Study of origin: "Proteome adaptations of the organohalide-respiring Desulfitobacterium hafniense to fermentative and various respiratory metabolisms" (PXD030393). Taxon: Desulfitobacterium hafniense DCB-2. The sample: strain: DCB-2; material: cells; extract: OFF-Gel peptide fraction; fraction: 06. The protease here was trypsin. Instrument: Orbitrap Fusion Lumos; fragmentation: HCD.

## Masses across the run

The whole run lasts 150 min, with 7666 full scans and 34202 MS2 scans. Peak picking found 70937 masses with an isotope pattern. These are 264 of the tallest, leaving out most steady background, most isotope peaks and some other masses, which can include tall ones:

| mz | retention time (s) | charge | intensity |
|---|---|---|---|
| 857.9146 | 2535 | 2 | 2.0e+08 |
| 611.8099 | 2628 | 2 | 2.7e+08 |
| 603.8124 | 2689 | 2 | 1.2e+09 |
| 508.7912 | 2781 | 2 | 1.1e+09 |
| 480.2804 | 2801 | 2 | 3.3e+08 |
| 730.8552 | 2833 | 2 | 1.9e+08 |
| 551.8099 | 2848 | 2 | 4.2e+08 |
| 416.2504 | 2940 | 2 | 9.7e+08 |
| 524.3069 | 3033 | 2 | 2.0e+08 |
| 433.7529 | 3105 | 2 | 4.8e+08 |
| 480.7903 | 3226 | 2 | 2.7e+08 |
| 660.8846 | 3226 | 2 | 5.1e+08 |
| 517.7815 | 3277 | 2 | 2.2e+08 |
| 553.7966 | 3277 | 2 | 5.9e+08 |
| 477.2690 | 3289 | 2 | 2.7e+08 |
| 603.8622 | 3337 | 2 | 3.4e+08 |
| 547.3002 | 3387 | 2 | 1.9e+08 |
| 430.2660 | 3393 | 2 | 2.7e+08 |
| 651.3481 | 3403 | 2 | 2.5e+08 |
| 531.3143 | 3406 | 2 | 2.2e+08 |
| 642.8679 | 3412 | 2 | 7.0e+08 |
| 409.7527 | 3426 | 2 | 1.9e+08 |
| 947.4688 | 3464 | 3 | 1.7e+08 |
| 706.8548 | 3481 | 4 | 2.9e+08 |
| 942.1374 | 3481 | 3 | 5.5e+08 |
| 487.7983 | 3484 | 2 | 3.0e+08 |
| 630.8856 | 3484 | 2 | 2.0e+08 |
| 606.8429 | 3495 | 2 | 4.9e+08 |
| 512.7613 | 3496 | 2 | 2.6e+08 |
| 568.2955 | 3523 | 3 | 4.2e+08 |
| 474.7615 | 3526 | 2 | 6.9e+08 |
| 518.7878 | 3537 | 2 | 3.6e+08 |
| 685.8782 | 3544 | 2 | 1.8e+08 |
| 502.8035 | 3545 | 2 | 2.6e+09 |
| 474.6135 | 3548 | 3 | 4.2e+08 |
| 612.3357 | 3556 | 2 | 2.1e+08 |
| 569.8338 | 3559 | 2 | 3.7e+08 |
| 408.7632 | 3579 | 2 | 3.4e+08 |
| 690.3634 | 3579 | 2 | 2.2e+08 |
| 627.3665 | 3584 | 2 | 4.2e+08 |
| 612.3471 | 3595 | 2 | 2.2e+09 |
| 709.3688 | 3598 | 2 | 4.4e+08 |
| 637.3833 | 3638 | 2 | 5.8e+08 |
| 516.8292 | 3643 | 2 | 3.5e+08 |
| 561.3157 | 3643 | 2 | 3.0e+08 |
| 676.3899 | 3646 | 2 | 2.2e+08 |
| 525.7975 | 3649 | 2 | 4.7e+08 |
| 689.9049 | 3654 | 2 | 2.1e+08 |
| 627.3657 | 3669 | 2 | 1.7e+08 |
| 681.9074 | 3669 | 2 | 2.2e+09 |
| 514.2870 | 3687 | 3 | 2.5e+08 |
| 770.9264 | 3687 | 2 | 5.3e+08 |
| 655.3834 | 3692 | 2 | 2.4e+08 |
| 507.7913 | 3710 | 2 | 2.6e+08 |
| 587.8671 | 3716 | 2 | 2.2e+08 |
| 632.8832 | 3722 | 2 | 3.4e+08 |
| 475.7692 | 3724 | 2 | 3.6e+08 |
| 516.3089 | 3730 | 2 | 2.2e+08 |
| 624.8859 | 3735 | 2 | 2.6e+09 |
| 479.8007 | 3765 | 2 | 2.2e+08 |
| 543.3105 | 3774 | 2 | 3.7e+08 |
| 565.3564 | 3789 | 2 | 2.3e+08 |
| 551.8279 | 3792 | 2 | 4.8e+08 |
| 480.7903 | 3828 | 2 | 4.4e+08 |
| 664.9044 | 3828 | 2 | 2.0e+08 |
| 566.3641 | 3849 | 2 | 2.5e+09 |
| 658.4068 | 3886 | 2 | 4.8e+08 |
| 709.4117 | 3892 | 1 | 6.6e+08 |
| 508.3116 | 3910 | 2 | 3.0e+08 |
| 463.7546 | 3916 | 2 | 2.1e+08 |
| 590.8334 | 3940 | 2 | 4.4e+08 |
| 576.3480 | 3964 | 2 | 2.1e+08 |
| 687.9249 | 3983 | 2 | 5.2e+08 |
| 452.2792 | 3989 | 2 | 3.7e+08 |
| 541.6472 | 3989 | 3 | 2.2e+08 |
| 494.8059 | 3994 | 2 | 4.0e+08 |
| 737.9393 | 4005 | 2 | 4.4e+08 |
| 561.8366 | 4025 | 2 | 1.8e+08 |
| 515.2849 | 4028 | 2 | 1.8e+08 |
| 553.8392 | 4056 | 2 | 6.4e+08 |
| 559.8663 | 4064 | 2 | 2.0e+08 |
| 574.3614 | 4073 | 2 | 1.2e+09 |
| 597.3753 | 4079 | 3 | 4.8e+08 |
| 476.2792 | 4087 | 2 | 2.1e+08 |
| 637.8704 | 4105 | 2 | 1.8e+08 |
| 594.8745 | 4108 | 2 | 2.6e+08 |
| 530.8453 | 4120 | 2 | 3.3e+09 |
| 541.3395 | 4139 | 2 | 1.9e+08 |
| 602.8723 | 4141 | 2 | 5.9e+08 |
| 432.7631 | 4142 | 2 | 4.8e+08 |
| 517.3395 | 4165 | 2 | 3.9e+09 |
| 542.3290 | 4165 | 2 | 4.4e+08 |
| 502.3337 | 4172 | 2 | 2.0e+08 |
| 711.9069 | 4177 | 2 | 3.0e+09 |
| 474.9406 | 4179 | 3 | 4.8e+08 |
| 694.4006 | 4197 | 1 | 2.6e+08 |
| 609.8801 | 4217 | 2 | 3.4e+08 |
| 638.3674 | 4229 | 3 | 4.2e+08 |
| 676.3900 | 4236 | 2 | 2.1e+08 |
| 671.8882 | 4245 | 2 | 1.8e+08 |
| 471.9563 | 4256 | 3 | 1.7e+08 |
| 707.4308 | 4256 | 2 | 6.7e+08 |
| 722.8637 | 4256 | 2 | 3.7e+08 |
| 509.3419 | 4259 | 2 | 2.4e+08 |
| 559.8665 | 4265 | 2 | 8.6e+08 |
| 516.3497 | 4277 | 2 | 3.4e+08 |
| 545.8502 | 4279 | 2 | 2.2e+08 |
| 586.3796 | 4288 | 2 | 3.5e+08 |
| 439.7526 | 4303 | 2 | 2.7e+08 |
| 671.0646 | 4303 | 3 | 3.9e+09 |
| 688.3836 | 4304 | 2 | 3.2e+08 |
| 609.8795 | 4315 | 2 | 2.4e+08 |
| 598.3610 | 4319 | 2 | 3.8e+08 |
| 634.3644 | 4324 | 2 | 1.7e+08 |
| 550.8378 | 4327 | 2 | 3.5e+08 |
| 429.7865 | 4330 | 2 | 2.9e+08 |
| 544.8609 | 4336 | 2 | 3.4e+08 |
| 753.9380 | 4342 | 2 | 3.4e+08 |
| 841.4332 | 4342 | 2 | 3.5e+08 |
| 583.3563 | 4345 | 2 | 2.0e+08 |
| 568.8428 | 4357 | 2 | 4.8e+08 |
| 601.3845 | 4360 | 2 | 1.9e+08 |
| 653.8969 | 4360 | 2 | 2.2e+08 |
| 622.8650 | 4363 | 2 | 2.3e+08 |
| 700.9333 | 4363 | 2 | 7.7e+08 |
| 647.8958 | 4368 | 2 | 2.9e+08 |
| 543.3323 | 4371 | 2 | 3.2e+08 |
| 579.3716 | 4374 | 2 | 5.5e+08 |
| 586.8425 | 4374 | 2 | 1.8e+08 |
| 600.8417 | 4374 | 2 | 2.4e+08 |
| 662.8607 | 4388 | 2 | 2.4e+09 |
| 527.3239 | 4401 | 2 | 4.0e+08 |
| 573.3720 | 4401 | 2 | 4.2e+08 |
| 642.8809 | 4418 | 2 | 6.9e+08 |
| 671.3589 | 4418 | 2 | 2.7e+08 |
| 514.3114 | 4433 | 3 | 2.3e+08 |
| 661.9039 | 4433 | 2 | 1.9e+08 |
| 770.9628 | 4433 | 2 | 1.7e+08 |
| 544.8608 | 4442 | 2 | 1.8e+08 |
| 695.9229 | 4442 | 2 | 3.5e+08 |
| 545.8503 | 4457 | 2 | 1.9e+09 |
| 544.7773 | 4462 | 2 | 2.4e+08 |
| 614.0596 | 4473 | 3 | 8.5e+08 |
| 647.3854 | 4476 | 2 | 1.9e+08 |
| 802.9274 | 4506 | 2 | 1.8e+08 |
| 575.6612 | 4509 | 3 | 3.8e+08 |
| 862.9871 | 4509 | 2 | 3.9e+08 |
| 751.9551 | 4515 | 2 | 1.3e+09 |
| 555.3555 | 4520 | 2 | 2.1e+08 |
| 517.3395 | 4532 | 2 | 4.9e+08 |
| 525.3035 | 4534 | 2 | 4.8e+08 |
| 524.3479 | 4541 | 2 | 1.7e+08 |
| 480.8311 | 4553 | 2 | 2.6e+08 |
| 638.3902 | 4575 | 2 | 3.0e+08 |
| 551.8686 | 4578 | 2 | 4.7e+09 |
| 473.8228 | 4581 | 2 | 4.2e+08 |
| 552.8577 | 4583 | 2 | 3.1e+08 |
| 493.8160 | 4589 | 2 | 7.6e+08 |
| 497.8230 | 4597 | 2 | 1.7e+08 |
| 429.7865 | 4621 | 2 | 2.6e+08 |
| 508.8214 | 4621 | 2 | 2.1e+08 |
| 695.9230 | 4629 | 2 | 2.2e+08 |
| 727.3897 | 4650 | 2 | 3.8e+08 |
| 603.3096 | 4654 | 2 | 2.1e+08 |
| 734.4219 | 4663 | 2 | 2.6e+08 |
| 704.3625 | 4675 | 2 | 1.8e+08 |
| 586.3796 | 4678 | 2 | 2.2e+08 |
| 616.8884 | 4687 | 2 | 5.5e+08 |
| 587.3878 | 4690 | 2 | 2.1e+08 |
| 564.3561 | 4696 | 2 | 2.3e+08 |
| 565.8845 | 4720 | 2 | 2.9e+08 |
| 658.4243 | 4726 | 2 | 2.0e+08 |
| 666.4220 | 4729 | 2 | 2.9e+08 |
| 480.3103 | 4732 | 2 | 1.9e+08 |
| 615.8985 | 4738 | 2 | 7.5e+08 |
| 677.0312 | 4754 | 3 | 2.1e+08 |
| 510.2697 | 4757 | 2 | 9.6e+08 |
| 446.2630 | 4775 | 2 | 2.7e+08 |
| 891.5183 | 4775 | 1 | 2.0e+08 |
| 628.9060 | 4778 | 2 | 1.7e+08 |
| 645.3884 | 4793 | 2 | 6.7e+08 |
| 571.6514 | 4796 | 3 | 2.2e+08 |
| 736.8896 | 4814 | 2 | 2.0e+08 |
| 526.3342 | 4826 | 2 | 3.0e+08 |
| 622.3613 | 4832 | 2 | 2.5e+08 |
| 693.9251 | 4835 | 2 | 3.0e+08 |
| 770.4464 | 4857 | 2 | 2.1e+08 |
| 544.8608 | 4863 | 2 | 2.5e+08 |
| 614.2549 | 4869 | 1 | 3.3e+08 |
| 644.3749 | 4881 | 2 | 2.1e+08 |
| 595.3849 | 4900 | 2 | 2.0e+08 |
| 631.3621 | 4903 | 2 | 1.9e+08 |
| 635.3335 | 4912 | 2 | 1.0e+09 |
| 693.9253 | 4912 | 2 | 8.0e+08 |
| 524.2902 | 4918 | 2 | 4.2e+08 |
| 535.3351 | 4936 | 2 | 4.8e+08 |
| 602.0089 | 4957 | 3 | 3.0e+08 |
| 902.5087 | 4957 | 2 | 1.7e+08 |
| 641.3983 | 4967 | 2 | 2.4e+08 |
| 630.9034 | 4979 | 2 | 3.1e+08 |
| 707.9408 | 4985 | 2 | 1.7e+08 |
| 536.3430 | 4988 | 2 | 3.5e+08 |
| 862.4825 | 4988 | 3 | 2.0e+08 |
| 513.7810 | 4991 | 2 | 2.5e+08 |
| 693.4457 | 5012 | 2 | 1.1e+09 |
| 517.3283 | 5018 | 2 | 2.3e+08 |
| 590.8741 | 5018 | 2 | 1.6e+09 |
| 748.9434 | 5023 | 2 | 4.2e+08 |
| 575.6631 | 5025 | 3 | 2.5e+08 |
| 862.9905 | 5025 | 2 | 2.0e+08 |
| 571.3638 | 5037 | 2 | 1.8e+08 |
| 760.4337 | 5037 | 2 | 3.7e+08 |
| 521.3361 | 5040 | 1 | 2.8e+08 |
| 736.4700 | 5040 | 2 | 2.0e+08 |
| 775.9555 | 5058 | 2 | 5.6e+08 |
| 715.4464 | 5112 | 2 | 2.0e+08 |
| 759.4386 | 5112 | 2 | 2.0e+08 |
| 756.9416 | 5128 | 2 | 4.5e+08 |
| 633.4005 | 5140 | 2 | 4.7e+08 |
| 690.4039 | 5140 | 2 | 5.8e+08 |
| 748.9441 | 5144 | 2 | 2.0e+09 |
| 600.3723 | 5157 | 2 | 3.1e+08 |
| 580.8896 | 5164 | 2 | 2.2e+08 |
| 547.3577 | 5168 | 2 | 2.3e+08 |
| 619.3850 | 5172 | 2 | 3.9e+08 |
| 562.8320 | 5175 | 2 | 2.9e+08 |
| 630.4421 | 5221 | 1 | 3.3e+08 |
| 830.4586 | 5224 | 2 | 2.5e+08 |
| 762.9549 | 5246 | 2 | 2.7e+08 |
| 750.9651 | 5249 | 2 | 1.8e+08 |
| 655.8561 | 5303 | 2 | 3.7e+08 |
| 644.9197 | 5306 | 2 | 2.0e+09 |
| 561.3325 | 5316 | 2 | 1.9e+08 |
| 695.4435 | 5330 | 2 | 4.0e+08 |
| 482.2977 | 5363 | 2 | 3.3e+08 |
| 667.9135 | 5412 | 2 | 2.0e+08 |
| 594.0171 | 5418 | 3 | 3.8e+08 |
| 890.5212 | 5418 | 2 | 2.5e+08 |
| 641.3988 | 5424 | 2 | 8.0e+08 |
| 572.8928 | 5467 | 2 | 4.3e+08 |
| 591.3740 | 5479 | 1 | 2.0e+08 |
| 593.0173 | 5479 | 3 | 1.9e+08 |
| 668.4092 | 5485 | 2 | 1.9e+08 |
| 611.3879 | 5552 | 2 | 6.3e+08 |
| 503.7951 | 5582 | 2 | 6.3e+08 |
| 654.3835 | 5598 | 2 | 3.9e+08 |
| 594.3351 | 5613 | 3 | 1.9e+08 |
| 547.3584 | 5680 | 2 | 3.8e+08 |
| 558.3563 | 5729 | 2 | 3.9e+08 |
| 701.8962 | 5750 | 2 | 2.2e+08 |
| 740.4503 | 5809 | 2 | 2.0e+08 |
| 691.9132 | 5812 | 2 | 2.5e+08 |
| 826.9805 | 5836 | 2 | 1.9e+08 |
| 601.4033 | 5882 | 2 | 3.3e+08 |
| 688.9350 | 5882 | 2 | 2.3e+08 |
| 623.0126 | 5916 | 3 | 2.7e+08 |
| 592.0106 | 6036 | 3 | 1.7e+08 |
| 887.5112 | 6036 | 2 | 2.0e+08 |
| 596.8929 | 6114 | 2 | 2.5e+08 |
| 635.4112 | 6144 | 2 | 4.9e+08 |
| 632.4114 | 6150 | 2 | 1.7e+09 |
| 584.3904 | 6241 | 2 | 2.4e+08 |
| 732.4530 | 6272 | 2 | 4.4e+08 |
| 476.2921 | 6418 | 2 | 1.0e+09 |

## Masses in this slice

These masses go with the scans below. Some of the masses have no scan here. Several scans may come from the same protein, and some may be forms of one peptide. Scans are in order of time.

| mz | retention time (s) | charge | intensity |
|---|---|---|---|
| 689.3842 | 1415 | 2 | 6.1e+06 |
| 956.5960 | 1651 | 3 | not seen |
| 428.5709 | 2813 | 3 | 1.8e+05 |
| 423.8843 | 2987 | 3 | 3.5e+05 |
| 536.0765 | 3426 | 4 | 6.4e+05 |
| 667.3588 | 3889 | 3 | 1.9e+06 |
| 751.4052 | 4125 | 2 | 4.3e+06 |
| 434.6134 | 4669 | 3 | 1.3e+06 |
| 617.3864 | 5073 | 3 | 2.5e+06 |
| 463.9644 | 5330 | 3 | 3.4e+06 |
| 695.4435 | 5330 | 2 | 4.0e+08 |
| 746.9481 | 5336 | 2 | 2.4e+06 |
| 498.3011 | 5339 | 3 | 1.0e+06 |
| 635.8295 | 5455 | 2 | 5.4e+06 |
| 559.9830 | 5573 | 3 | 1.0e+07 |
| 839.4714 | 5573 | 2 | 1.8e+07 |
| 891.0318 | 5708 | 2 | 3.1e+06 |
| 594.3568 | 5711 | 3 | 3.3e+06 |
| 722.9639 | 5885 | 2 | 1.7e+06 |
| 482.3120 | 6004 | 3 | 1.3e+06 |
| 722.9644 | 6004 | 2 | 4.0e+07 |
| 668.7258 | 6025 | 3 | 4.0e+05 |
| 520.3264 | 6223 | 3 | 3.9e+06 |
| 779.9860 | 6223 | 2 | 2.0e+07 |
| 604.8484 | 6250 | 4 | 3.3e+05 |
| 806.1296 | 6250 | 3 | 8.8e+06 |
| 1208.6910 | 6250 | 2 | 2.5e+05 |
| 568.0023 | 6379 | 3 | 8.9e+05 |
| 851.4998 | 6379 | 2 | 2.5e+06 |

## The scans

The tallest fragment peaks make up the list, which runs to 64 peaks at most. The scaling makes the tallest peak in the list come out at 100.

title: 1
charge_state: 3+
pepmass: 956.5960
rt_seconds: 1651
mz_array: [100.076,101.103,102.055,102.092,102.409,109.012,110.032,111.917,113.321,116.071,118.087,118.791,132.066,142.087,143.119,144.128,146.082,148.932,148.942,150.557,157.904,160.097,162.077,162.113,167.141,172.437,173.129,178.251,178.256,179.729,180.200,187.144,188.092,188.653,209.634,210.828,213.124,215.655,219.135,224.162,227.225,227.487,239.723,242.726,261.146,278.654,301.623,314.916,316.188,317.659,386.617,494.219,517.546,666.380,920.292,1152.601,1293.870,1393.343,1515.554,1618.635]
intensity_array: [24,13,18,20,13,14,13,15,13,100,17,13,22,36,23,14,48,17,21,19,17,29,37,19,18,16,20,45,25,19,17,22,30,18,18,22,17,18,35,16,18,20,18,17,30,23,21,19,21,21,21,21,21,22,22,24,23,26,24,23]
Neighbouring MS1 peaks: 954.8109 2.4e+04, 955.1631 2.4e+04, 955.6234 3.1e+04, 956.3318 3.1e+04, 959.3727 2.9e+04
Proposed peptides: not identified

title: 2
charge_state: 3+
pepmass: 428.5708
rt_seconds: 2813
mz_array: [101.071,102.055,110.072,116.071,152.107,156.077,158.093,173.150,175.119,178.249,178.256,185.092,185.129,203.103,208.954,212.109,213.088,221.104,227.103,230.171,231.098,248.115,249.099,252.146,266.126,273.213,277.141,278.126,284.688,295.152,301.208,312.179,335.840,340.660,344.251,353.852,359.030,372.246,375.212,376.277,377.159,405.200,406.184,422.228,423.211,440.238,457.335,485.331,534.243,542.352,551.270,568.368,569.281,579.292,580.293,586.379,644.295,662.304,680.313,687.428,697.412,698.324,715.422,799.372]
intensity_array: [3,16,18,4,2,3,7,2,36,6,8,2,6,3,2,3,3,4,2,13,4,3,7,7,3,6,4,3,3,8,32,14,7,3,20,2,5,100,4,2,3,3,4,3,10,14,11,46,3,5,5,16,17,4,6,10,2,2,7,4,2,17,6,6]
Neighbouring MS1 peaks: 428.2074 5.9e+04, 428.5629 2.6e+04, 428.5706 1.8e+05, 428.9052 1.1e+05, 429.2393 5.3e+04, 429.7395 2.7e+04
Proposed peptides:
- (+229.16)-AALTEEQHR (prob. 99%)
From: Chromosome segregation ATPase-like protein (Dhaf_0670, B8FVU9)
Interpreted peaks: 101.071 is imm. Q, 102.055 is imm. E, 110.072 is imm. H, 158.093 is y1-NH3, 175.119 is y1, 185.129 is int(AL), 203.103 is int(TE-CO), 212.109 is y3-NH3 2+, 213.088 is int(TE-H2O), 230.171 is tag ion, 231.098 is int(TE), 266.126 is int(QH), 273.213 is a1, 295.152 is y2-NH3, 301.208 is b1, 312.179 is y2, 340.660 is y5-H2O 2+, 344.251 is a2, 372.246 is b2, 422.228 is y3-H2O, 423.211 is y3-NH3, 440.238 is y3, 457.335 is a3, 485.331 is b3, 551.270 is y4-H2O, 568.368 is b4-H2O, 569.281 is y4, 586.379 is b4, 680.313 is y5-H2O, 687.428 is a5, 697.412 is b5-H2O, 698.324 is y5, 715.422 is b5, 799.372 is y6

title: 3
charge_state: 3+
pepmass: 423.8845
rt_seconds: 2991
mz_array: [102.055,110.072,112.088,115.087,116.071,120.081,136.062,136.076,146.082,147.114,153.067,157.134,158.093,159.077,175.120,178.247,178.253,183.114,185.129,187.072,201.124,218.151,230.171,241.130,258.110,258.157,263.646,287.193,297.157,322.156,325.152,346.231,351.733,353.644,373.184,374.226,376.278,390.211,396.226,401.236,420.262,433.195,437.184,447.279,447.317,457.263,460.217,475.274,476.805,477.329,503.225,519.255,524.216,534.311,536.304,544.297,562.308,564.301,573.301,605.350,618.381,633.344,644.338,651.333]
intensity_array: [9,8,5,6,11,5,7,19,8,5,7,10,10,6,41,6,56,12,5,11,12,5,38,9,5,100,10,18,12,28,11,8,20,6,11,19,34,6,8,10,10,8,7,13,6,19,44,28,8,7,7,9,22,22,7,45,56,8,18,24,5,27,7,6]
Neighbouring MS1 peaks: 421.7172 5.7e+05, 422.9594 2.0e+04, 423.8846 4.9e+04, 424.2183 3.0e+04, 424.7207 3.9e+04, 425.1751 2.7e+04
Proposed peptides:
- (+229.16)-GNYSVESQR via the M+1 peak (prob. 75%)
From: Metal-dependent carboxypeptidase (Dhaf_2889, B8FXJ3), if the peptide is right
Interpreted peaks: 102.055 is imm. E, 112.088 is imm. R-NH3, 136.076 is imm. Y, 158.093 is y1-NH3, 175.120 is y1, 230.171 is tag ion, 287.193 is b1, 373.184 is y3-NH3, 390.211 is y3, 401.236 is b2, 519.255 is y4, 536.304 is a3, 564.301 is b3, 651.333 is b4

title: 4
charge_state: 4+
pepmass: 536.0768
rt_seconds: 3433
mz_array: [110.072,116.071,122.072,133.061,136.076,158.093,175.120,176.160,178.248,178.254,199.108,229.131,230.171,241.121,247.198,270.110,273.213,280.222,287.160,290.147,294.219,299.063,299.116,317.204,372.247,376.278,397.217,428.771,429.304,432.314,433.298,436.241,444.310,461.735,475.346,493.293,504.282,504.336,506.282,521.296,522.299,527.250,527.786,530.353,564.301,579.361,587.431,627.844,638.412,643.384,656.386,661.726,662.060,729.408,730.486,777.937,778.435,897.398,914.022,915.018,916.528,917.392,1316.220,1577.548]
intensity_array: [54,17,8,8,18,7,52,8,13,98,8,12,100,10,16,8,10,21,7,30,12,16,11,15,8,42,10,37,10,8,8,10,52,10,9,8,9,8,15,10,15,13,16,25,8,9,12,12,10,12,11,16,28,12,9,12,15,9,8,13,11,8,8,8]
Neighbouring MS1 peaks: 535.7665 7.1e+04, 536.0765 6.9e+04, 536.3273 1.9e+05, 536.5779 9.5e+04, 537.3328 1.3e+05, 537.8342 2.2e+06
Proposed peptides:
- (+229.16)-K(+229.16)PGDEPGDK(+229.16)PGK(+229.16) (prob. 99%)
From: Cell envelope-related transcriptional attenuator (Dhaf_4100, B8FTL7)
Interpreted peaks: 230.171 is tag ion, 270.110 is int(PGD), 294.219 is b1 2+, 376.278 is y1, 428.771 is b4 2+, 433.298 is y2, 444.310 is y4 2+, 493.293 is b5 2+, 530.353 is y3, 587.431 is b1, 627.844 is b8 2+, 643.384 is y8 2+, 729.408 is y10 2+, 777.937 is y11 2+, 778.435 is y11 2+ isotope

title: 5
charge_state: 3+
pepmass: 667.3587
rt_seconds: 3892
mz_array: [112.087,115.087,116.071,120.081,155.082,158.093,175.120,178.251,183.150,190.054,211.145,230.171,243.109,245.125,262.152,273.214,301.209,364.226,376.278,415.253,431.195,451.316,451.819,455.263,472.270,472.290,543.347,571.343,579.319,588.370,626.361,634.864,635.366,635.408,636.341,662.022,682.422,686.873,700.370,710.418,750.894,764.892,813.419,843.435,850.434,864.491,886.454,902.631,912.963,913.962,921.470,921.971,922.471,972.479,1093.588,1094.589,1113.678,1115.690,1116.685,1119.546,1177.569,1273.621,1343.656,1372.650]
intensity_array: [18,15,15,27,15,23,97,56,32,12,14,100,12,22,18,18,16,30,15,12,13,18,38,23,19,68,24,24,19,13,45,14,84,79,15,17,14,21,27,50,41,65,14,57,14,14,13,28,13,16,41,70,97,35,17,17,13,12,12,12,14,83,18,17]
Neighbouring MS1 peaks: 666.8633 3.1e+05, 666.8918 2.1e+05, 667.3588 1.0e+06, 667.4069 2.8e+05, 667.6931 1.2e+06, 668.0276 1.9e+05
Proposed peptides:
- (+229.16)-AGGGVRPGFEGGQQ(+0.98)PLSR (prob. 90%)
- (+229.16)-AGGGVRPGFEGGQ(+0.98)QPLSR (prob. 5%)
Same sequence; the site is what is uncertain.
From: Large ribosomal subunit protein uL15 (rplO, B8G1Y5)
Interpreted peaks, assuming the first: 112.087 is imm. R-NH3, 120.081 is imm. F, 155.082 is int(PG), 158.093 is y1-NH3, 175.120 is y1, 183.150 is int(PL-CO), 211.145 is int(PL), 230.171 is tag ion, 243.109 is int(GGQ), 245.125 is y2-NH3, 262.152 is y2, 273.214 is a1, 301.209 is b1, 364.226 is b6 2+, 415.253 is b3, 431.195 is int(PGFE), 455.263 is y4-NH3, 472.270 is b4, 472.290 is y4, 543.347 is a5, 571.343 is b5, 579.319 is b10 2+, 636.341 is b12 2+, 700.370 is b13 2+, 710.418 is b6-NH3, 764.892 is b14 2+, 813.419 is b15 2+, 843.435 is y8, 850.434 is y17 2+, 864.491 is b8-NH3, 972.479 is y9, 1119.546 is y10, 1273.621 is y12

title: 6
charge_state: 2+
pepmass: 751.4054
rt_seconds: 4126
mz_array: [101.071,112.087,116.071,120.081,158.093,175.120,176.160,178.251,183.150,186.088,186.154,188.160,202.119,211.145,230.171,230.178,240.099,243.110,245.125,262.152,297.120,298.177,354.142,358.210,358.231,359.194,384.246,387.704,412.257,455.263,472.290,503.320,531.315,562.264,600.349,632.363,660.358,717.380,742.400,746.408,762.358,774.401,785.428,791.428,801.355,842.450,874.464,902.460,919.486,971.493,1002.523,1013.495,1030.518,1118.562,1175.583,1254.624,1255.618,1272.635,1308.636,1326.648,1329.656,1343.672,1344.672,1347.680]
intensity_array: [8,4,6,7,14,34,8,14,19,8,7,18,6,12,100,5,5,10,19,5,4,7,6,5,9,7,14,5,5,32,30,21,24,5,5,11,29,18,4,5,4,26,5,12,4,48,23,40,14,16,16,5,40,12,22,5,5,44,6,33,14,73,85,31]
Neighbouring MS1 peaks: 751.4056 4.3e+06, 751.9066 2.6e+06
Relative to scan 5, this peptide measures about 498.26 Da lighter. Recurring here: that scan's y1, y2 and y4.
Proposed peptides:
- (+229.16)-PGFEGGQQPLSR (prob. 99%)
From: Large ribosomal subunit protein uL15 (rplO, B8G1Y5)
Interpreted peaks: 101.071 is imm. Q, 112.087 is imm. R-NH3, 120.081 is imm. F, 158.093 is y1-NH3, 175.120 is y1, 183.150 is int(PL-CO), 186.088 is int(GQ), 211.145 is int(PL), 230.171 is tag ion, 243.110 is int(GGQ), 245.125 is y2-NH3, 262.152 is y2, 298.177 is int(PLS), 358.210 is y3-NH3, 384.246 is b2, 455.263 is y4-NH3, 472.290 is y4, 503.320 is a3, 531.315 is b3, 600.349 is y5, 632.363 is a4, 660.358 is b4, 717.380 is b5, 742.400 is prec-H2O 2+, 746.408 is a6, 774.401 is b6, 785.428 is y7, 842.450 is y8, 874.464 is a7, 902.460 is b7, 971.493 is y9, 1002.523 is a8, 1013.495 is b8-NH3, 1030.518 is b8, 1118.562 is y10, 1175.583 is y11

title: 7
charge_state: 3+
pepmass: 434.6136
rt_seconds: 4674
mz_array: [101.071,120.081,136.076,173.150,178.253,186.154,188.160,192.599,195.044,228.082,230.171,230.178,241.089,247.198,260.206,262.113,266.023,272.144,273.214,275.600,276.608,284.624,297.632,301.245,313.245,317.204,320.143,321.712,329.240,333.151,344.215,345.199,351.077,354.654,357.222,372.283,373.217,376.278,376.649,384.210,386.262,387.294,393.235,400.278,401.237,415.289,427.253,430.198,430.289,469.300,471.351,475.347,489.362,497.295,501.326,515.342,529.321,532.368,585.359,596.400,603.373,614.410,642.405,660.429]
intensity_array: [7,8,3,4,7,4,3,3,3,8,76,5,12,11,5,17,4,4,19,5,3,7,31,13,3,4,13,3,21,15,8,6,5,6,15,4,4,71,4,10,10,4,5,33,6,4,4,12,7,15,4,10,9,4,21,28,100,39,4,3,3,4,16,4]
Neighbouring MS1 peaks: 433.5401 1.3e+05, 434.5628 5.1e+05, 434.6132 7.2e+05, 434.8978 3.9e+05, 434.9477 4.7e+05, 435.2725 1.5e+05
Proposed peptides:
- (+229.16)-VAELQGVK(+229.16) (prob. 99%)
From: PilT protein domain protein (Dhaf_0393, B8G1T7)
Interpreted peaks: 101.071 is imm. Q, 230.171 is tag ion, 301.245 is a1, 329.240 is b1, 372.283 is a2, 376.278 is y1, 400.278 is b2, 475.347 is y2, 501.326 is a3, 515.342 is y3-NH3, 529.321 is b3, 532.368 is y3, 614.410 is a4, 642.405 is b4, 660.429 is y4

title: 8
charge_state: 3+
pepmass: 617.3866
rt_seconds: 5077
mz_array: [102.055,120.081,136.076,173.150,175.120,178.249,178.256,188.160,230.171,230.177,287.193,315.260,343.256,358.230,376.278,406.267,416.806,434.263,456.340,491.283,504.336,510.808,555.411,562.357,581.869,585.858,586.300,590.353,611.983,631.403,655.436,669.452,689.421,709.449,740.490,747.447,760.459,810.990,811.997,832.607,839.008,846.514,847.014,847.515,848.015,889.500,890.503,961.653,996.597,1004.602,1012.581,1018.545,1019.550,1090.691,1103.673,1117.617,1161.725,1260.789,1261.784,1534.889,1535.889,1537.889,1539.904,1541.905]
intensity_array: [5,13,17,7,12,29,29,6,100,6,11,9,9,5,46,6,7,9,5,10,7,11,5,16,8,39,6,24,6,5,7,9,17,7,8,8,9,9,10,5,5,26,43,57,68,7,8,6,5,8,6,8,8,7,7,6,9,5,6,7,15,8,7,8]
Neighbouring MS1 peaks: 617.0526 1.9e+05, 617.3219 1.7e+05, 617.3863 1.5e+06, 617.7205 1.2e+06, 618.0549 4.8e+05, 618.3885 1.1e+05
Proposed peptides:
- (+229.16)-GFGVVAEEVK(+229.16)K(+229.16) (prob. 99%)
From: Methyl-accepting chemotaxis sensory transducer (Dhaf_4393, B8FVJ6)
Interpreted peaks: 102.055 is imm. E, 120.081 is imm. F, 230.171 is tag ion, 287.193 is b1, 376.278 is y1, 406.267 is a2, 416.806 is y3 2+, 434.263 is b2, 491.283 is b3, 562.357 is a4, 590.353 is b4, 689.421 is b5, 760.459 is b6, 832.607 is y3, 889.500 is b7, 890.503 is b7 isotope, 961.653 is y4, 1018.545 is b8, 1019.550 is b8 isotope, 1090.691 is y5, 1117.617 is b9, 1161.725 is y6, 1260.789 is y7, 1261.784 is y7 isotope

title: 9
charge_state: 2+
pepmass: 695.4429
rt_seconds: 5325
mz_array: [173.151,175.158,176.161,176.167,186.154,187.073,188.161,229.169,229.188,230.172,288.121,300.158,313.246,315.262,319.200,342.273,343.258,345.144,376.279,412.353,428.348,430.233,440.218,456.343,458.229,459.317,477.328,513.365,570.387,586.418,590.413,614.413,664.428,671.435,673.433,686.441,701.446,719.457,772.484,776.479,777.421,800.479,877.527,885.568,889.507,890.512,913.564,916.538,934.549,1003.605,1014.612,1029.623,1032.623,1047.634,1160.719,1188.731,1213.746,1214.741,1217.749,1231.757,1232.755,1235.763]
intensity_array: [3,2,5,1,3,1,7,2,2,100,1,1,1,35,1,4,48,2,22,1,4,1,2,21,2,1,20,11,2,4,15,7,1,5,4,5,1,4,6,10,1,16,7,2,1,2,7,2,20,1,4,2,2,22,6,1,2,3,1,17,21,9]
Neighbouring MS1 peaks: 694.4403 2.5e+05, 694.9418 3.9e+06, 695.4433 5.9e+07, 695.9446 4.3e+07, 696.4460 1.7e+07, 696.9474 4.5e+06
Proposed peptides:
- (+229.16)-ILGTGELTK(+229.16) (prob. 99%)
From: Large ribosomal subunit protein uL15 (rplO, B8G1Y5)
Interpreted peaks: 187.073 is int(GE), 230.172 is tag ion, 288.121 is int(TGE), 300.158 is int(GEL), 315.262 is a1, 343.258 is b1, 345.144 is int(GTGE), 376.279 is y1, 428.348 is a2, 456.343 is b2, 459.317 is y2-H2O, 477.328 is y2, 513.365 is b3, 586.418 is a4, 590.413 is y3, 614.413 is b4, 671.435 is b5, 686.441 is prec-H2O 2+, 701.446 is y4-H2O, 719.457 is y4, 772.484 is a6, 776.479 is y5, 800.479 is b6, 877.527 is y6, 885.568 is a7, 913.564 is b7, 916.538 is y7-H2O, 934.549 is y7, 1014.612 is b8, 1029.623 is y8-H2O, 1047.634 is y8

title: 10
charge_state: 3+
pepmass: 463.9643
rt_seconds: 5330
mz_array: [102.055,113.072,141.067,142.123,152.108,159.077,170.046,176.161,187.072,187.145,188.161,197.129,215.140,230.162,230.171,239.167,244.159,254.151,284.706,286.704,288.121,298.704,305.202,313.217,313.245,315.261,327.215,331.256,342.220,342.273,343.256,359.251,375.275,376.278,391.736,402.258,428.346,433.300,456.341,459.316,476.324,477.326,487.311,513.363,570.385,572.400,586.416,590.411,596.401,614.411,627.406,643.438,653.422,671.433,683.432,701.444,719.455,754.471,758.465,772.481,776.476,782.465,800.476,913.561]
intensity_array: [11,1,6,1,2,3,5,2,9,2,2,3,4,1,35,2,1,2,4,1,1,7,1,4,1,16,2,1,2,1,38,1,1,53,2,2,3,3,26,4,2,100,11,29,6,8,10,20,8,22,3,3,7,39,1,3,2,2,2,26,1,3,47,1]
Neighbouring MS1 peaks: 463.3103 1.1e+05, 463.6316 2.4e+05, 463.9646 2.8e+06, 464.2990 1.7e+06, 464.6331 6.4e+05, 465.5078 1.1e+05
The same neutral mass as scan 9, at another charge and at about the same time. Recurring here: that scan's b5, b6, b7, y1, y2, y3, y4 and y5.
Proposed peptides:
- (+229.16)-ILGTGELTK(+229.16) (prob. 99%)
From: Large ribosomal subunit protein uL15 (rplO, B8G1Y5)
Interpreted peaks: 102.055 is imm. E, 141.067 is int(GT-H2O), 159.077 is int(GT), 187.072 is int(GE), 187.145 is int(LT-CO), 197.129 is int(LT-H2O), 215.140 is int(LT), 230.162 is y2-H2O 2+, 230.171 is tag ion, 239.167 is y2 2+, 286.704 is y3-H2O 2+, 288.121 is int(TGE), 315.261 is a1, 343.256 is b1, 359.251 is y1-NH3, 376.278 is y1, 428.346 is a2, 456.341 is b2, 459.316 is y2-H2O, 477.326 is y2, 513.363 is b3, 572.400 is y3-H2O, 586.416 is a4, 590.411 is y3, 596.401 is b4-H2O, 614.411 is b4, 643.438 is a5, 653.422 is b5-H2O, 671.433 is b5, 701.444 is y4-H2O, 719.455 is y4, 758.465 is y5-H2O, 772.481 is a6, 776.476 is y5, 782.465 is b6-H2O, 800.476 is b6, 913.561 is b7

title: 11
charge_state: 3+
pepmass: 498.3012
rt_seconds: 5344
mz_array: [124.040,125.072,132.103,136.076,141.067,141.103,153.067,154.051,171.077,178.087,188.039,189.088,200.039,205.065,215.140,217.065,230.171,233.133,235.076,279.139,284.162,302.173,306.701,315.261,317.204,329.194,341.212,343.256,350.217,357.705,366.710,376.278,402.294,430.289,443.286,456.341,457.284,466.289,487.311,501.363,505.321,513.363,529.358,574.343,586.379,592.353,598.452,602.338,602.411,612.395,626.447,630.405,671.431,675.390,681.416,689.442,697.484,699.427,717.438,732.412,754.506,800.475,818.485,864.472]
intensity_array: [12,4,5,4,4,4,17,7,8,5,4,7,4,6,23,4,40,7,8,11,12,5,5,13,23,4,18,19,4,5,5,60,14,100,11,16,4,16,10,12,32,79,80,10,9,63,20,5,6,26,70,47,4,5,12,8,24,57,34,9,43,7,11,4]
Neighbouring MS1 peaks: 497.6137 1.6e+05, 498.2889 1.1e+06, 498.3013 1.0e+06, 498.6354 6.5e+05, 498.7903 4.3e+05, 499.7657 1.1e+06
Proposed peptides:
- (+229.16)-ILGLAGM(+15.99)SEK(+229.16) (prob. 99%)
From: Methyl-accepting chemotaxis sensory transducer (Dhaf_4393, B8FVJ6)
Interpreted peaks: 230.171 is tag ion, 315.261 is a1, 343.256 is b1, 376.278 is y1, 456.341 is b2, 487.311 is y2-H2O, 505.321 is y2, 513.363 is b3, 574.343 is y3-H2O, 592.353 is y3, 598.452 is a4, 626.447 is b4, 675.390 is y4-CH4SO, 697.484 is b5, 732.412 is y5-CH4SO, 754.506 is b6

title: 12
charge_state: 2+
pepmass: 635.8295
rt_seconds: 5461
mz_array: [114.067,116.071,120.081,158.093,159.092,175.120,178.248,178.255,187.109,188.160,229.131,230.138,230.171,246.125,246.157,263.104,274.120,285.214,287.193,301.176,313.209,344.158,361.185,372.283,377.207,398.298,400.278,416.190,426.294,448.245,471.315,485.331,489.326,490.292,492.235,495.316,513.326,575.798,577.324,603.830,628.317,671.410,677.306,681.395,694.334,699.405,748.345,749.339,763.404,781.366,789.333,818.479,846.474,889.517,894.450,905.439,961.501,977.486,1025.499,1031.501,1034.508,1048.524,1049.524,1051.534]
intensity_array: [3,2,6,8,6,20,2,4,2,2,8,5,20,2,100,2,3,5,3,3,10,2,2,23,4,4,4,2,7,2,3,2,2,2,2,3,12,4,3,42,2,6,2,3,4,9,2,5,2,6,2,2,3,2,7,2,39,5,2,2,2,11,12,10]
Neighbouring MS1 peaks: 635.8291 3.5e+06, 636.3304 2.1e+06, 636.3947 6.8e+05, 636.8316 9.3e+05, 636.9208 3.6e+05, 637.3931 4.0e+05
Proposed peptides:
- (+229.16)-M(+15.99)ISWFDAR (prob. 99%)
From: PilT protein domain protein (Dhaf_0393, B8G1T7)
Interpreted peaks: 120.081 is imm. F, 158.093 is y1-NH3, 159.092 is imm. W, 175.120 is y1, 229.131 is y2-NH3, 230.171 is tag ion, 246.157 is y2, 344.158 is y3-NH3, 361.185 is y3, 377.207 is b1, 426.294 is b2-CH4SO, 490.292 is b2, 513.326 is b3-CH4SO, 577.324 is b3, 603.830 is prec-CH4SO 2+, 677.306 is y5-NH3, 694.334 is y5, 699.405 is b4-CH4SO, 763.404 is b4, 781.366 is y6, 846.474 is b5-CH4SO, 894.450 is y7, 961.501 is b6-CH4SO, 1025.499 is b6

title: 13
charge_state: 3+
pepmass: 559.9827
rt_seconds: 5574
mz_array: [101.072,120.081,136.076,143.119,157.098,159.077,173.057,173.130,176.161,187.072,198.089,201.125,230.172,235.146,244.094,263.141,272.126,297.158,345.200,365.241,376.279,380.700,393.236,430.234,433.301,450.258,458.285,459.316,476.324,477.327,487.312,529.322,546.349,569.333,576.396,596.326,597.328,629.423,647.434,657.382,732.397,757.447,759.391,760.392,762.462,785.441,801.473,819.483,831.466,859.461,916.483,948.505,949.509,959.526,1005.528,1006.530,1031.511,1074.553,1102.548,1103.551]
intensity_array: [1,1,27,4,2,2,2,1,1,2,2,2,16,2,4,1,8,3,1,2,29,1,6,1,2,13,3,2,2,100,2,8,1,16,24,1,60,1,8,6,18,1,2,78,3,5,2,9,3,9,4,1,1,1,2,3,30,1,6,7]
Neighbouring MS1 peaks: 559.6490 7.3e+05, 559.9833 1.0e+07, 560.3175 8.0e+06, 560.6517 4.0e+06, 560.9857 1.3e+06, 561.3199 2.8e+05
Proposed peptides:
- (+229.16)-YGFYVGDAVTK(+229.16) (prob. 99%)
From: Sugar-phosphate isomerase, RpiB/LacA/LacB family (Dhaf_4828, B8FZ71)
Interpreted peaks: 120.081 is imm. F, 136.076 is imm. Y, 157.098 is int(VG), 159.077 is int(DA-CO), 173.057 is int(GD), 173.130 is int(VT-CO), 187.072 is int(DA), 201.125 is int(VT), 230.172 is tag ion, 235.146 is int(YV-CO), 244.094 is int(GDA), 263.141 is int(YV), 272.126 is int(VGD), 365.241 is a1, 376.279 is y1, 393.236 is b1, 450.258 is b2, 459.316 is y2-H2O, 477.327 is y2, 569.333 is a3, 576.396 is y3, 597.328 is b3, 629.423 is y4-H2O, 647.434 is y4, 732.397 is a4, 760.392 is b4, 762.462 is y5, 801.473 is y6-H2O, 819.483 is y6, 831.466 is a5, 859.461 is b5, 916.483 is b6, 1031.511 is b7, 1074.553 is a8, 1102.548 is b8, 1103.551 is b8 isotope

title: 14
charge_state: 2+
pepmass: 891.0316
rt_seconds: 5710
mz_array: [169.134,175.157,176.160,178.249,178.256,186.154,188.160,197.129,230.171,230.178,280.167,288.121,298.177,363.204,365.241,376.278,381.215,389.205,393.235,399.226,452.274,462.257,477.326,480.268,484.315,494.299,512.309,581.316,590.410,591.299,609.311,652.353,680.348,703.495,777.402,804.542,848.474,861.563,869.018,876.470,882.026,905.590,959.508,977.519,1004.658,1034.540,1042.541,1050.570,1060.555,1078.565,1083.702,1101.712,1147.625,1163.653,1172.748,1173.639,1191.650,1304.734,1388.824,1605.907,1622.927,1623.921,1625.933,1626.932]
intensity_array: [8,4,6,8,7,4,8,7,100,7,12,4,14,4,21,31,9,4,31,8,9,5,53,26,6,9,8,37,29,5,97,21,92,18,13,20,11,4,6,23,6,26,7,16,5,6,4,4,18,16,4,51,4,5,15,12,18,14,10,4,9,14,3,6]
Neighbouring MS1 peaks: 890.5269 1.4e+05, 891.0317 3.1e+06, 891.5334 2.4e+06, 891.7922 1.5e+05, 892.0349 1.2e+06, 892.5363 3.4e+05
Proposed peptides:
- (+229.16)-YSEAPVTTLITK(+229.16) (prob. 99%)
From: Metal-binding protein (Dhaf_4575, B8FWS8)
Interpreted peaks: 169.134 is int(PV-CO), 197.129 is int(PV), 230.171 is tag ion, 280.167 is int(PVT-H2O), 288.121 is int(SEA), 298.177 is int(PVT), 365.241 is a1, 376.278 is y1, 393.235 is b1, 399.226 is int(PVTT), 452.274 is a2, 462.257 is b2-H2O, 477.326 is y2, 480.268 is b2, 512.309 is int(PVTTL), 581.316 is a3, 590.410 is y3, 591.299 is b3-H2O, 609.311 is b3, 652.353 is a4, 680.348 is b4, 703.495 is y4, 777.402 is b5, 804.542 is y5, 848.474 is a6, 876.470 is b6, 882.026 is prec-H2O 2+, 905.590 is y6, 959.508 is b7-H2O, 977.519 is b7, 1004.658 is y7, 1050.570 is a8, 1060.555 is b8-H2O, 1078.565 is b8, 1083.702 is y8-H2O, 1101.712 is y8, 1163.653 is a9, 1172.748 is y9, 1173.639 is b9-H2O, 1191.650 is b9, 1304.734 is b10, 1388.824 is y11

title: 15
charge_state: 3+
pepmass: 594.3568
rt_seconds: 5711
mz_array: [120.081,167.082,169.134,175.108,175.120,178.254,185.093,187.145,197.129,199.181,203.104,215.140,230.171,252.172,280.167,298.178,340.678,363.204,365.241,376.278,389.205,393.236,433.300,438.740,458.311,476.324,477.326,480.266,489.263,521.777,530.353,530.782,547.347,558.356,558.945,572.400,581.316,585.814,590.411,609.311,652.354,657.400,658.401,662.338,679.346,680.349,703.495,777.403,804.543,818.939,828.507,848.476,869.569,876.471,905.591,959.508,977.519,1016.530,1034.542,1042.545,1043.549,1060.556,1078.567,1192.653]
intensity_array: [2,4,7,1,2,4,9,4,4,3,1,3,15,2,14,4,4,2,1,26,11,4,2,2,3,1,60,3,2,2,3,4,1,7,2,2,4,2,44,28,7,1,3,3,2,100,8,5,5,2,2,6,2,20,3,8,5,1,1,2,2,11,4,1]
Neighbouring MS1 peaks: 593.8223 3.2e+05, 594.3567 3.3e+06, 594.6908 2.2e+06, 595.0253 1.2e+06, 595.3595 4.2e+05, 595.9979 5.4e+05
Same neutral mass as scan 14, in a different charge state and at about the same time. The peaks in common include that scan's b7, b8, y1, y2, y3, y4, y5 and y6.
Proposed peptides:
- (+229.16)-YSEAPVTTLITK(+229.16) (prob. 99%)
From: Metal-binding protein (Dhaf_4575, B8FWS8)
Interpreted peaks: 169.134 is int(PV-CO), 175.108 is int(TT-CO), 185.093 is int(TT-H2O), 187.145 is int(TL-CO), 197.129 is int(PV), 203.104 is int(TT), 215.140 is int(TL), 230.171 is tag ion, 280.167 is int(PVT-H2O), 298.178 is int(PVT), 365.241 is a1, 376.278 is y1, 393.236 is b1, 477.326 is y2, 480.266 is b2, 572.400 is y3-H2O, 581.316 is a3, 590.411 is y3, 609.311 is b3, 652.354 is a4, 662.338 is b4-H2O, 680.349 is b4, 703.495 is y4, 777.403 is b5, 804.543 is y5, 848.476 is a6, 876.471 is b6, 905.591 is y6, 959.508 is b7-H2O, 977.519 is b7, 1060.556 is b8-H2O, 1078.567 is b8

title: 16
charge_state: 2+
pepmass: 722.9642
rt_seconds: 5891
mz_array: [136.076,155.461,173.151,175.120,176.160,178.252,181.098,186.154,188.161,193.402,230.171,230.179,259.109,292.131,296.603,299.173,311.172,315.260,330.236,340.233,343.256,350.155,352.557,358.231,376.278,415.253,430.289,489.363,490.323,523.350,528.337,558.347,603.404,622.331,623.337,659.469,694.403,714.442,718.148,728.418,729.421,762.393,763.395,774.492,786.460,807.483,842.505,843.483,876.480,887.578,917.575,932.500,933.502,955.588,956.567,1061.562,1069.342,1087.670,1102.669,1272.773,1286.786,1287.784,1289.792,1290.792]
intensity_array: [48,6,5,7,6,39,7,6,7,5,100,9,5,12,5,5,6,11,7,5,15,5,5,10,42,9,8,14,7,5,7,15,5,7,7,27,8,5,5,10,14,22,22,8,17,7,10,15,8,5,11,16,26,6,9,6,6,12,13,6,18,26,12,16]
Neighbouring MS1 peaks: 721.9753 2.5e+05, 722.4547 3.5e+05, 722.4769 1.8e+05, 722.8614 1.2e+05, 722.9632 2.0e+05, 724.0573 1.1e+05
Proposed peptides:
- (+229.16)-ISQLN(+0.98)GIIK(+229.16) (prob. 99%)
From: Methyl-accepting chemotaxis sensory transducer (Dhaf_4393, B8FVJ6)
Interpreted peaks: 230.171 is tag ion, 315.260 is a1, 330.236 is y4 2+, 343.256 is b1, 376.278 is y1, 430.289 is b2, 489.363 is y2, 558.347 is b3, 659.469 is y4, 774.492 is y5, 786.460 is b5, 843.483 is b6, 887.578 is y6, 956.567 is b7, 1102.669 is y8

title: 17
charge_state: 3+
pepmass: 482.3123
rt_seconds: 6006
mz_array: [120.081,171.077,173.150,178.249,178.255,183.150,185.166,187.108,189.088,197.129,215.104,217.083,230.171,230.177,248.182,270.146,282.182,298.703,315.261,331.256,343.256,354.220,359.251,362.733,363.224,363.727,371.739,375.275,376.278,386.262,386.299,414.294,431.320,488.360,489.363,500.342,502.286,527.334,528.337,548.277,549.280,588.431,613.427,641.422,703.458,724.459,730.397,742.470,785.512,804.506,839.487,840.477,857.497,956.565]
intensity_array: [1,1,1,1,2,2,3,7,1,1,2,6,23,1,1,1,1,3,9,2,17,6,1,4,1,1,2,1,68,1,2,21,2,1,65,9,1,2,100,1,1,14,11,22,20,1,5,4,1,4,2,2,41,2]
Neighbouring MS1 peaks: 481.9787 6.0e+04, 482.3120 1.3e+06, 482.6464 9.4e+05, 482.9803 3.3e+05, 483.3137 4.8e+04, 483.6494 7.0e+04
Proposed peptides:
- (+229.16)-IANITDVIK(+229.16) (prob. 99%)
From: Methyl-accepting chemotaxis sensory transducer (Dhaf_4393, B8FVJ6)
Interpreted peaks: 187.108 is int(DV-CO), 189.088 is int(TD-CO), 215.104 is int(DV), 217.083 is int(TD), 230.171 is tag ion, 315.261 is a1, 343.256 is b1, 359.251 is y1-NH3, 376.278 is y1, 386.299 is a2, 414.294 is b2, 489.363 is y2, 500.342 is a3, 528.337 is b3, 588.431 is y3, 613.427 is a4, 641.422 is b4, 703.458 is y4, 724.459 is b5-H2O, 742.470 is b5, 804.506 is y5, 839.487 is b6-H2O, 840.477 is b6-NH3, 857.497 is b6, 956.565 is b7

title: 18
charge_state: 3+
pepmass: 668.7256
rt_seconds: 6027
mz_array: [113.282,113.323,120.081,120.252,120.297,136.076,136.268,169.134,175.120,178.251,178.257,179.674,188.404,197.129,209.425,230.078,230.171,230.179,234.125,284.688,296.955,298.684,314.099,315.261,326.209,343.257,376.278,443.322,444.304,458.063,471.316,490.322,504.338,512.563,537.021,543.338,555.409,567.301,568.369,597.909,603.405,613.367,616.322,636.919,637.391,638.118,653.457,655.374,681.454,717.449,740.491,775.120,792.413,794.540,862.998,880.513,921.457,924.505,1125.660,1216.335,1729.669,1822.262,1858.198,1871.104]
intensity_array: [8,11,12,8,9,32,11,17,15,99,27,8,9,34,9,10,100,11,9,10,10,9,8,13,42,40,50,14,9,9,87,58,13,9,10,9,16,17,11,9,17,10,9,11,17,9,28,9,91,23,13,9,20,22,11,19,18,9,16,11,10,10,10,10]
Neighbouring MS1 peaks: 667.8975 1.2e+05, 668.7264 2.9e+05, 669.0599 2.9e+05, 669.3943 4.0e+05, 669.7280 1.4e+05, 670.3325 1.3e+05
Proposed peptides:
- (+229.16)-LGAPILTNDYNLNK(+229.16) (prob. 99%)
From: PilT protein domain protein (Dhaf_0393, B8G1T7)
Interpreted peaks: 136.076 is imm. Y, 230.171 is tag ion, 315.261 is a1, 343.257 is b1, 376.278 is y1, 443.322 is a3, 471.316 is b3, 490.322 is y2, 568.369 is b4, 603.405 is y3, 653.457 is a5, 681.454 is b5, 717.449 is y4, 794.540 is b6, 880.513 is y5

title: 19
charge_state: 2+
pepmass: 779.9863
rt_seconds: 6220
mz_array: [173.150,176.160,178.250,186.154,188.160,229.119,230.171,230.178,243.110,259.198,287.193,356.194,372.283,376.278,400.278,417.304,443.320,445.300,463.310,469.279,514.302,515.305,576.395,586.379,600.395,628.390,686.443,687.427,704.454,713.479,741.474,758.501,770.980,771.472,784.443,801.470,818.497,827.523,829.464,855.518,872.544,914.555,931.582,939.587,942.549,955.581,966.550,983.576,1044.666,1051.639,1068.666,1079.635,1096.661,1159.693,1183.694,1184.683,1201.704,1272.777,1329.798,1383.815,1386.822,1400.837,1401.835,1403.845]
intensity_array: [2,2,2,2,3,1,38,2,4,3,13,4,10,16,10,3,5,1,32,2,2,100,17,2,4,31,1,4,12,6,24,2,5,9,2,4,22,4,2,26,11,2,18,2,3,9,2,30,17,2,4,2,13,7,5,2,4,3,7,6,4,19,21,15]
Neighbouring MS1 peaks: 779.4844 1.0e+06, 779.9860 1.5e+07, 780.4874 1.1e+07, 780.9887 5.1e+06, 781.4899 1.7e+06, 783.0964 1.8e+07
Proposed peptides:
- (+229.16)-GLDILNQISK(+229.16) (prob. 99%)
From: PilT protein domain protein (Dhaf_0393, B8G1T7)
Interpreted peaks: 229.119 is int(LD), 230.171 is tag ion, 243.110 is int(NQ), 259.198 is a1, 287.193 is b1, 356.194 is int(LNQ), 372.283 is a2, 376.278 is y1, 400.278 is b2, 445.300 is y2-H2O, 463.310 is y2, 469.279 is int(ILNQ), 515.305 is b3, 576.395 is y3, 600.395 is a4, 628.390 is b4, 686.443 is y4-H2O, 687.427 is y4-NH3, 704.454 is y4, 713.479 is a5, 741.474 is b5, 770.980 is prec-H2O 2+, 771.472 is prec-NH3 2+, 801.470 is y5-NH3, 818.497 is y5, 827.523 is a6, 855.518 is b6, 914.555 is y6-NH3, 931.582 is y6, 955.581 is a7, 966.550 is b7-NH3, 983.576 is b7, 1044.666 is y7, 1068.666 is a8, 1079.635 is b8-NH3, 1096.661 is b8, 1159.693 is y8, 1183.694 is b9, 1272.777 is y9

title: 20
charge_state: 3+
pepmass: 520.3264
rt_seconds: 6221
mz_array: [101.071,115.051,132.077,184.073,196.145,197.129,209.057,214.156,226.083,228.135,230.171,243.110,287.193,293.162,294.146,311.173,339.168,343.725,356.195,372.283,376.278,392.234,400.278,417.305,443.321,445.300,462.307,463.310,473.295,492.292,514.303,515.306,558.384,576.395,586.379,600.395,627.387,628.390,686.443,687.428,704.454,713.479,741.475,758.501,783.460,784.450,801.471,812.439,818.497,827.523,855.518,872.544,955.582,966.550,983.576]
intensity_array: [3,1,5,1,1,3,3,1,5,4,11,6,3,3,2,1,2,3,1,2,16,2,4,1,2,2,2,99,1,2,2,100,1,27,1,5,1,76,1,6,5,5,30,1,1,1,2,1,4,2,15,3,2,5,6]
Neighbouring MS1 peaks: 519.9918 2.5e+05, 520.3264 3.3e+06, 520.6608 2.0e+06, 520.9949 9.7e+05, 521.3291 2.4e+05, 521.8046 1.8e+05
The same neutral mass as scan 19, at another charge and at about the same time. Recurring here: scan 19's b5, b6, b7, y1, y2, y3, y4 and y5.
Proposed peptides:
- (+229.16)-GLDILNQISK(+229.16) (prob. 99%)
From: PilT protein domain protein (Dhaf_0393, B8G1T7)
Interpreted peaks: 101.071 is imm. Q, 228.135 is int(LN), 230.171 is tag ion, 243.110 is int(NQ), 287.193 is b1, 343.725 is y4-H2O 2+, 356.195 is int(LNQ), 372.283 is a2, 376.278 is y1, 400.278 is b2, 445.300 is y2-H2O, 463.310 is y2, 515.306 is b3, 558.384 is y3-H2O, 576.395 is y3, 600.395 is a4, 628.390 is b4, 686.443 is y4-H2O, 687.428 is y4-NH3, 704.454 is y4, 713.479 is a5, 741.475 is b5, 801.471 is y5-NH3, 818.497 is y5, 827.523 is a6, 855.518 is b6, 955.582 is a7, 966.550 is b7-NH3, 983.576 is b7

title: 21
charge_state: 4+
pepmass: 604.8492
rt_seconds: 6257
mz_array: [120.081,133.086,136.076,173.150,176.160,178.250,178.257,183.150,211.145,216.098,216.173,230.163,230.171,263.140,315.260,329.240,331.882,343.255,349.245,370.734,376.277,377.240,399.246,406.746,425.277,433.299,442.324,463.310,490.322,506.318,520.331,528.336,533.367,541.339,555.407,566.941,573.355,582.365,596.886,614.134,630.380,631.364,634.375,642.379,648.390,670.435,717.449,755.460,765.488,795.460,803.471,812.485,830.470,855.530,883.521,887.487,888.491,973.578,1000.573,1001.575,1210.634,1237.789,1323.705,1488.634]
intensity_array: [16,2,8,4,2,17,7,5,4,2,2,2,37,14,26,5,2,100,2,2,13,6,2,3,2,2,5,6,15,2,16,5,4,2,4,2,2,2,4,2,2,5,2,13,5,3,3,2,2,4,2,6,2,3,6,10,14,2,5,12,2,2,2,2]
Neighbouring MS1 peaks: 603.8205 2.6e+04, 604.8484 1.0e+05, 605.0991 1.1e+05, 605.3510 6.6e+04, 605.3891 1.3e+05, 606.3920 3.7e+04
Relative to scan 18, the neutral mass is about 412.21 Da heavier. The peaks in common include that scan's b1, y1, y2 and y4. Shifted by that mass: scan 18's b3 to 883.521 (b7 here).
Proposed peptides:
- (+229.16)-LGQNLGAPILTNDYNLNK(+229.16) (prob. 99%)
From: PilT protein domain protein (Dhaf_0393, B8G1T7)
Interpreted peaks: 136.076 is imm. Y, 183.150 is int(PI-CO), 211.145 is int(PI), 216.098 is int(TN), 230.171 is tag ion, 315.260 is a1, 343.255 is b1, 376.277 is y1, 425.277 is int(PILT), 490.322 is y2, 528.336 is b3, 642.379 is b4, 717.449 is y4, 755.460 is b5, 795.460 is b6-NH3, 812.485 is b6, 855.530 is a7, 883.521 is b7, 1210.634 is y8, 1323.705 is y9

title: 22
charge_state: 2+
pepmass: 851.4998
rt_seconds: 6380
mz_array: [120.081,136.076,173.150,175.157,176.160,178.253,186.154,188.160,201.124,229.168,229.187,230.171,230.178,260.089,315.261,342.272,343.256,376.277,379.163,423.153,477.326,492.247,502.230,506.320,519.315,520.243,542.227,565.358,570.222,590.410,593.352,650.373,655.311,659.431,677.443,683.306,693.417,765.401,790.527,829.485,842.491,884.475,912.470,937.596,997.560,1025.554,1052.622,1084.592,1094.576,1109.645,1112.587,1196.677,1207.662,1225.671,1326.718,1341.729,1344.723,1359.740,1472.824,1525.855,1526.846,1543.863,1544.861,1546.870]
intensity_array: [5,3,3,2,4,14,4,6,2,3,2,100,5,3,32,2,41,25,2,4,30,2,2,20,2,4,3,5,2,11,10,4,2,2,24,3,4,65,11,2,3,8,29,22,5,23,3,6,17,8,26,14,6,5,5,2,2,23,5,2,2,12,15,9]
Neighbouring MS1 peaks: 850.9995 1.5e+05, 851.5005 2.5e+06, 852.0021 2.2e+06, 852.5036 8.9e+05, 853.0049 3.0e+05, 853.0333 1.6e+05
Proposed peptides:
- (+229.16)-IYSGDFLSITK(+229.16) (prob. 99%)
From: Metal-dependent carboxypeptidase (Dhaf_2889, B8FXJ3)
Interpreted peaks: 120.081 is imm. F, 136.076 is imm. Y, 201.124 is int(LS), 230.171 is tag ion, 260.089 is int(SGD), 315.261 is a1, 343.256 is b1, 376.277 is y1, 423.153 is int(YSGD), 477.326 is y2, 506.320 is b2, 565.358 is a3, 590.410 is y3, 593.352 is b3, 650.373 is b4, 659.431 is y4-H2O, 677.443 is y4, 765.401 is b5, 790.527 is y5, 842.491 is prec-H2O 2+, 884.475 is a6, 912.470 is b6, 937.596 is y6, 997.560 is a7, 1025.554 is b7, 1052.622 is y7, 1084.592 is a8, 1094.576 is b8-H2O, 1109.645 is y8, 1112.587 is b8, 1196.677 is y9, 1207.662 is b9-H2O, 1225.671 is b9, 1326.718 is b10, 1341.729 is y10-H2O, 1359.740 is y10

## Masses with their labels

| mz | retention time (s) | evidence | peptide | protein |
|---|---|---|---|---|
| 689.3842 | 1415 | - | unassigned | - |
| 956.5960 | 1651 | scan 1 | unassigned | - |
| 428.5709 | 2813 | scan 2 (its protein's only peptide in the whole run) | (+229.16)-AALTEEQHR | Chromosome segregation ATPase-like protein (B8FVU9) (rests on one peptide) |
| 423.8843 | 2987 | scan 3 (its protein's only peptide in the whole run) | (+229.16)-GNYSVESQR via the M+1 peak (uncertain) | Metal-dependent carboxypeptidase (B8FXJ3), if the peptide is right (rests on one peptide) |
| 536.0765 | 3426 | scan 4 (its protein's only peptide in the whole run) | (+229.16)-K(+229.16)PGDEPGDK(+229.16)PGK(+229.16) | Cell envelope-related transcriptional attenuator (B8FTL7) (rests on one peptide) |
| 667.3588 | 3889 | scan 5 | (+229.16)-AGGGVRPGFEGGQQ(+0.98)PLSR (site uncertain) | rplO |
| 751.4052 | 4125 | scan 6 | (+229.16)-PGFEGGQQPLSR | rplO |
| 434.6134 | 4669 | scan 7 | (+229.16)-VAELQGVK(+229.16) | PilT protein domain protein (B8G1T7) |
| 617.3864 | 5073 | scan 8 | (+229.16)-GFGVVAEEVK(+229.16)K(+229.16) | Methyl-accepting chemotaxis sensory transducer (B8FVJ6) |
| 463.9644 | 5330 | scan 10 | (+229.16)-ILGTGELTK(+229.16) | rplO |
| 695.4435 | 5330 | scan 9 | (+229.16)-ILGTGELTK(+229.16) | rplO |
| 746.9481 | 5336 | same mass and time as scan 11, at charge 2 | (+229.16)-ILGLAGM(+15.99)SEK(+229.16) | Methyl-accepting chemotaxis sensory transducer (B8FVJ6) |
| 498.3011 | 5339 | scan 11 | (+229.16)-ILGLAGM(+15.99)SEK(+229.16) | Methyl-accepting chemotaxis sensory transducer (B8FVJ6) |
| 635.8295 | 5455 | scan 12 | (+229.16)-M(+15.99)ISWFDAR | PilT protein domain protein (B8G1T7) |
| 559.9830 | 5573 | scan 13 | (+229.16)-YGFYVGDAVTK(+229.16) | Sugar-phosphate isomerase, RpiB/LacA/LacB family (B8FZ71) |
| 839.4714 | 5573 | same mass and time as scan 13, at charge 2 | (+229.16)-YGFYVGDAVTK(+229.16) | Sugar-phosphate isomerase, RpiB/LacA/LacB family (B8FZ71) |
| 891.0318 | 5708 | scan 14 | (+229.16)-YSEAPVTTLITK(+229.16) | Metal-binding protein (B8FWS8) |
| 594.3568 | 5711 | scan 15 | (+229.16)-YSEAPVTTLITK(+229.16) | Metal-binding protein (B8FWS8) |
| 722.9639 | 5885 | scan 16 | (+229.16)-ISQLN(+0.98)GIIK(+229.16) | Methyl-accepting chemotaxis sensory transducer (B8FVJ6) |
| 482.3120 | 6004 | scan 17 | (+229.16)-IANITDVIK(+229.16) | Methyl-accepting chemotaxis sensory transducer (B8FVJ6) |
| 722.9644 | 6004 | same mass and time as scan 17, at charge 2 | (+229.16)-IANITDVIK(+229.16) | Methyl-accepting chemotaxis sensory transducer (B8FVJ6) |
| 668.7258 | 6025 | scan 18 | (+229.16)-LGAPILTNDYNLNK(+229.16) | PilT protein domain protein (B8G1T7) |
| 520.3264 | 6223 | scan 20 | (+229.16)-GLDILNQISK(+229.16) | PilT protein domain protein (B8G1T7) |
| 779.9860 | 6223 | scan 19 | (+229.16)-GLDILNQISK(+229.16) | PilT protein domain protein (B8G1T7) |
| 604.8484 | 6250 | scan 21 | (+229.16)-LGQNLGAPILTNDYNLNK(+229.16) | PilT protein domain protein (B8G1T7) |
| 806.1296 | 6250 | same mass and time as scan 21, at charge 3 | (+229.16)-LGQNLGAPILTNDYNLNK(+229.16) | PilT protein domain protein (B8G1T7) |
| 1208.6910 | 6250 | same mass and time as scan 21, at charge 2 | (+229.16)-LGQNLGAPILTNDYNLNK(+229.16) | PilT protein domain protein (B8G1T7) |
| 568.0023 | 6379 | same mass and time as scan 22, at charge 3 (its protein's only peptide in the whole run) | (+229.16)-IYSGDFLSITK(+229.16) | Metal-dependent carboxypeptidase (B8FXJ3) (rests on one peptide) |
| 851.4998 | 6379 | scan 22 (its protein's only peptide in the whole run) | (+229.16)-IYSGDFLSITK(+229.16) | Metal-dependent carboxypeptidase (B8FXJ3) (rests on one peptide) |

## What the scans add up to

- Scans 5, 6, 9 and 10: 3 peptides of Large ribosomal subunit protein uL15 (rplO, B8G1Y5). These scans cover residues 42-59 and 112-120 of its 147 residues.
- Scans 7, 12, 18, 19, 20 and 21: 5 peptides of PilT protein domain protein (Dhaf_0393, B8G1T7). These scans cover residues 69-76, 228-237 and 264-289 of its 388 residues.
- Scans 8, 11, 16 and 17: 4 peptides of Methyl-accepting chemotaxis sensory transducer (Dhaf_4393, B8FVJ6). These scans cover residues 51-59, 244-253, 268-276 and 302-312 of its 415 residues.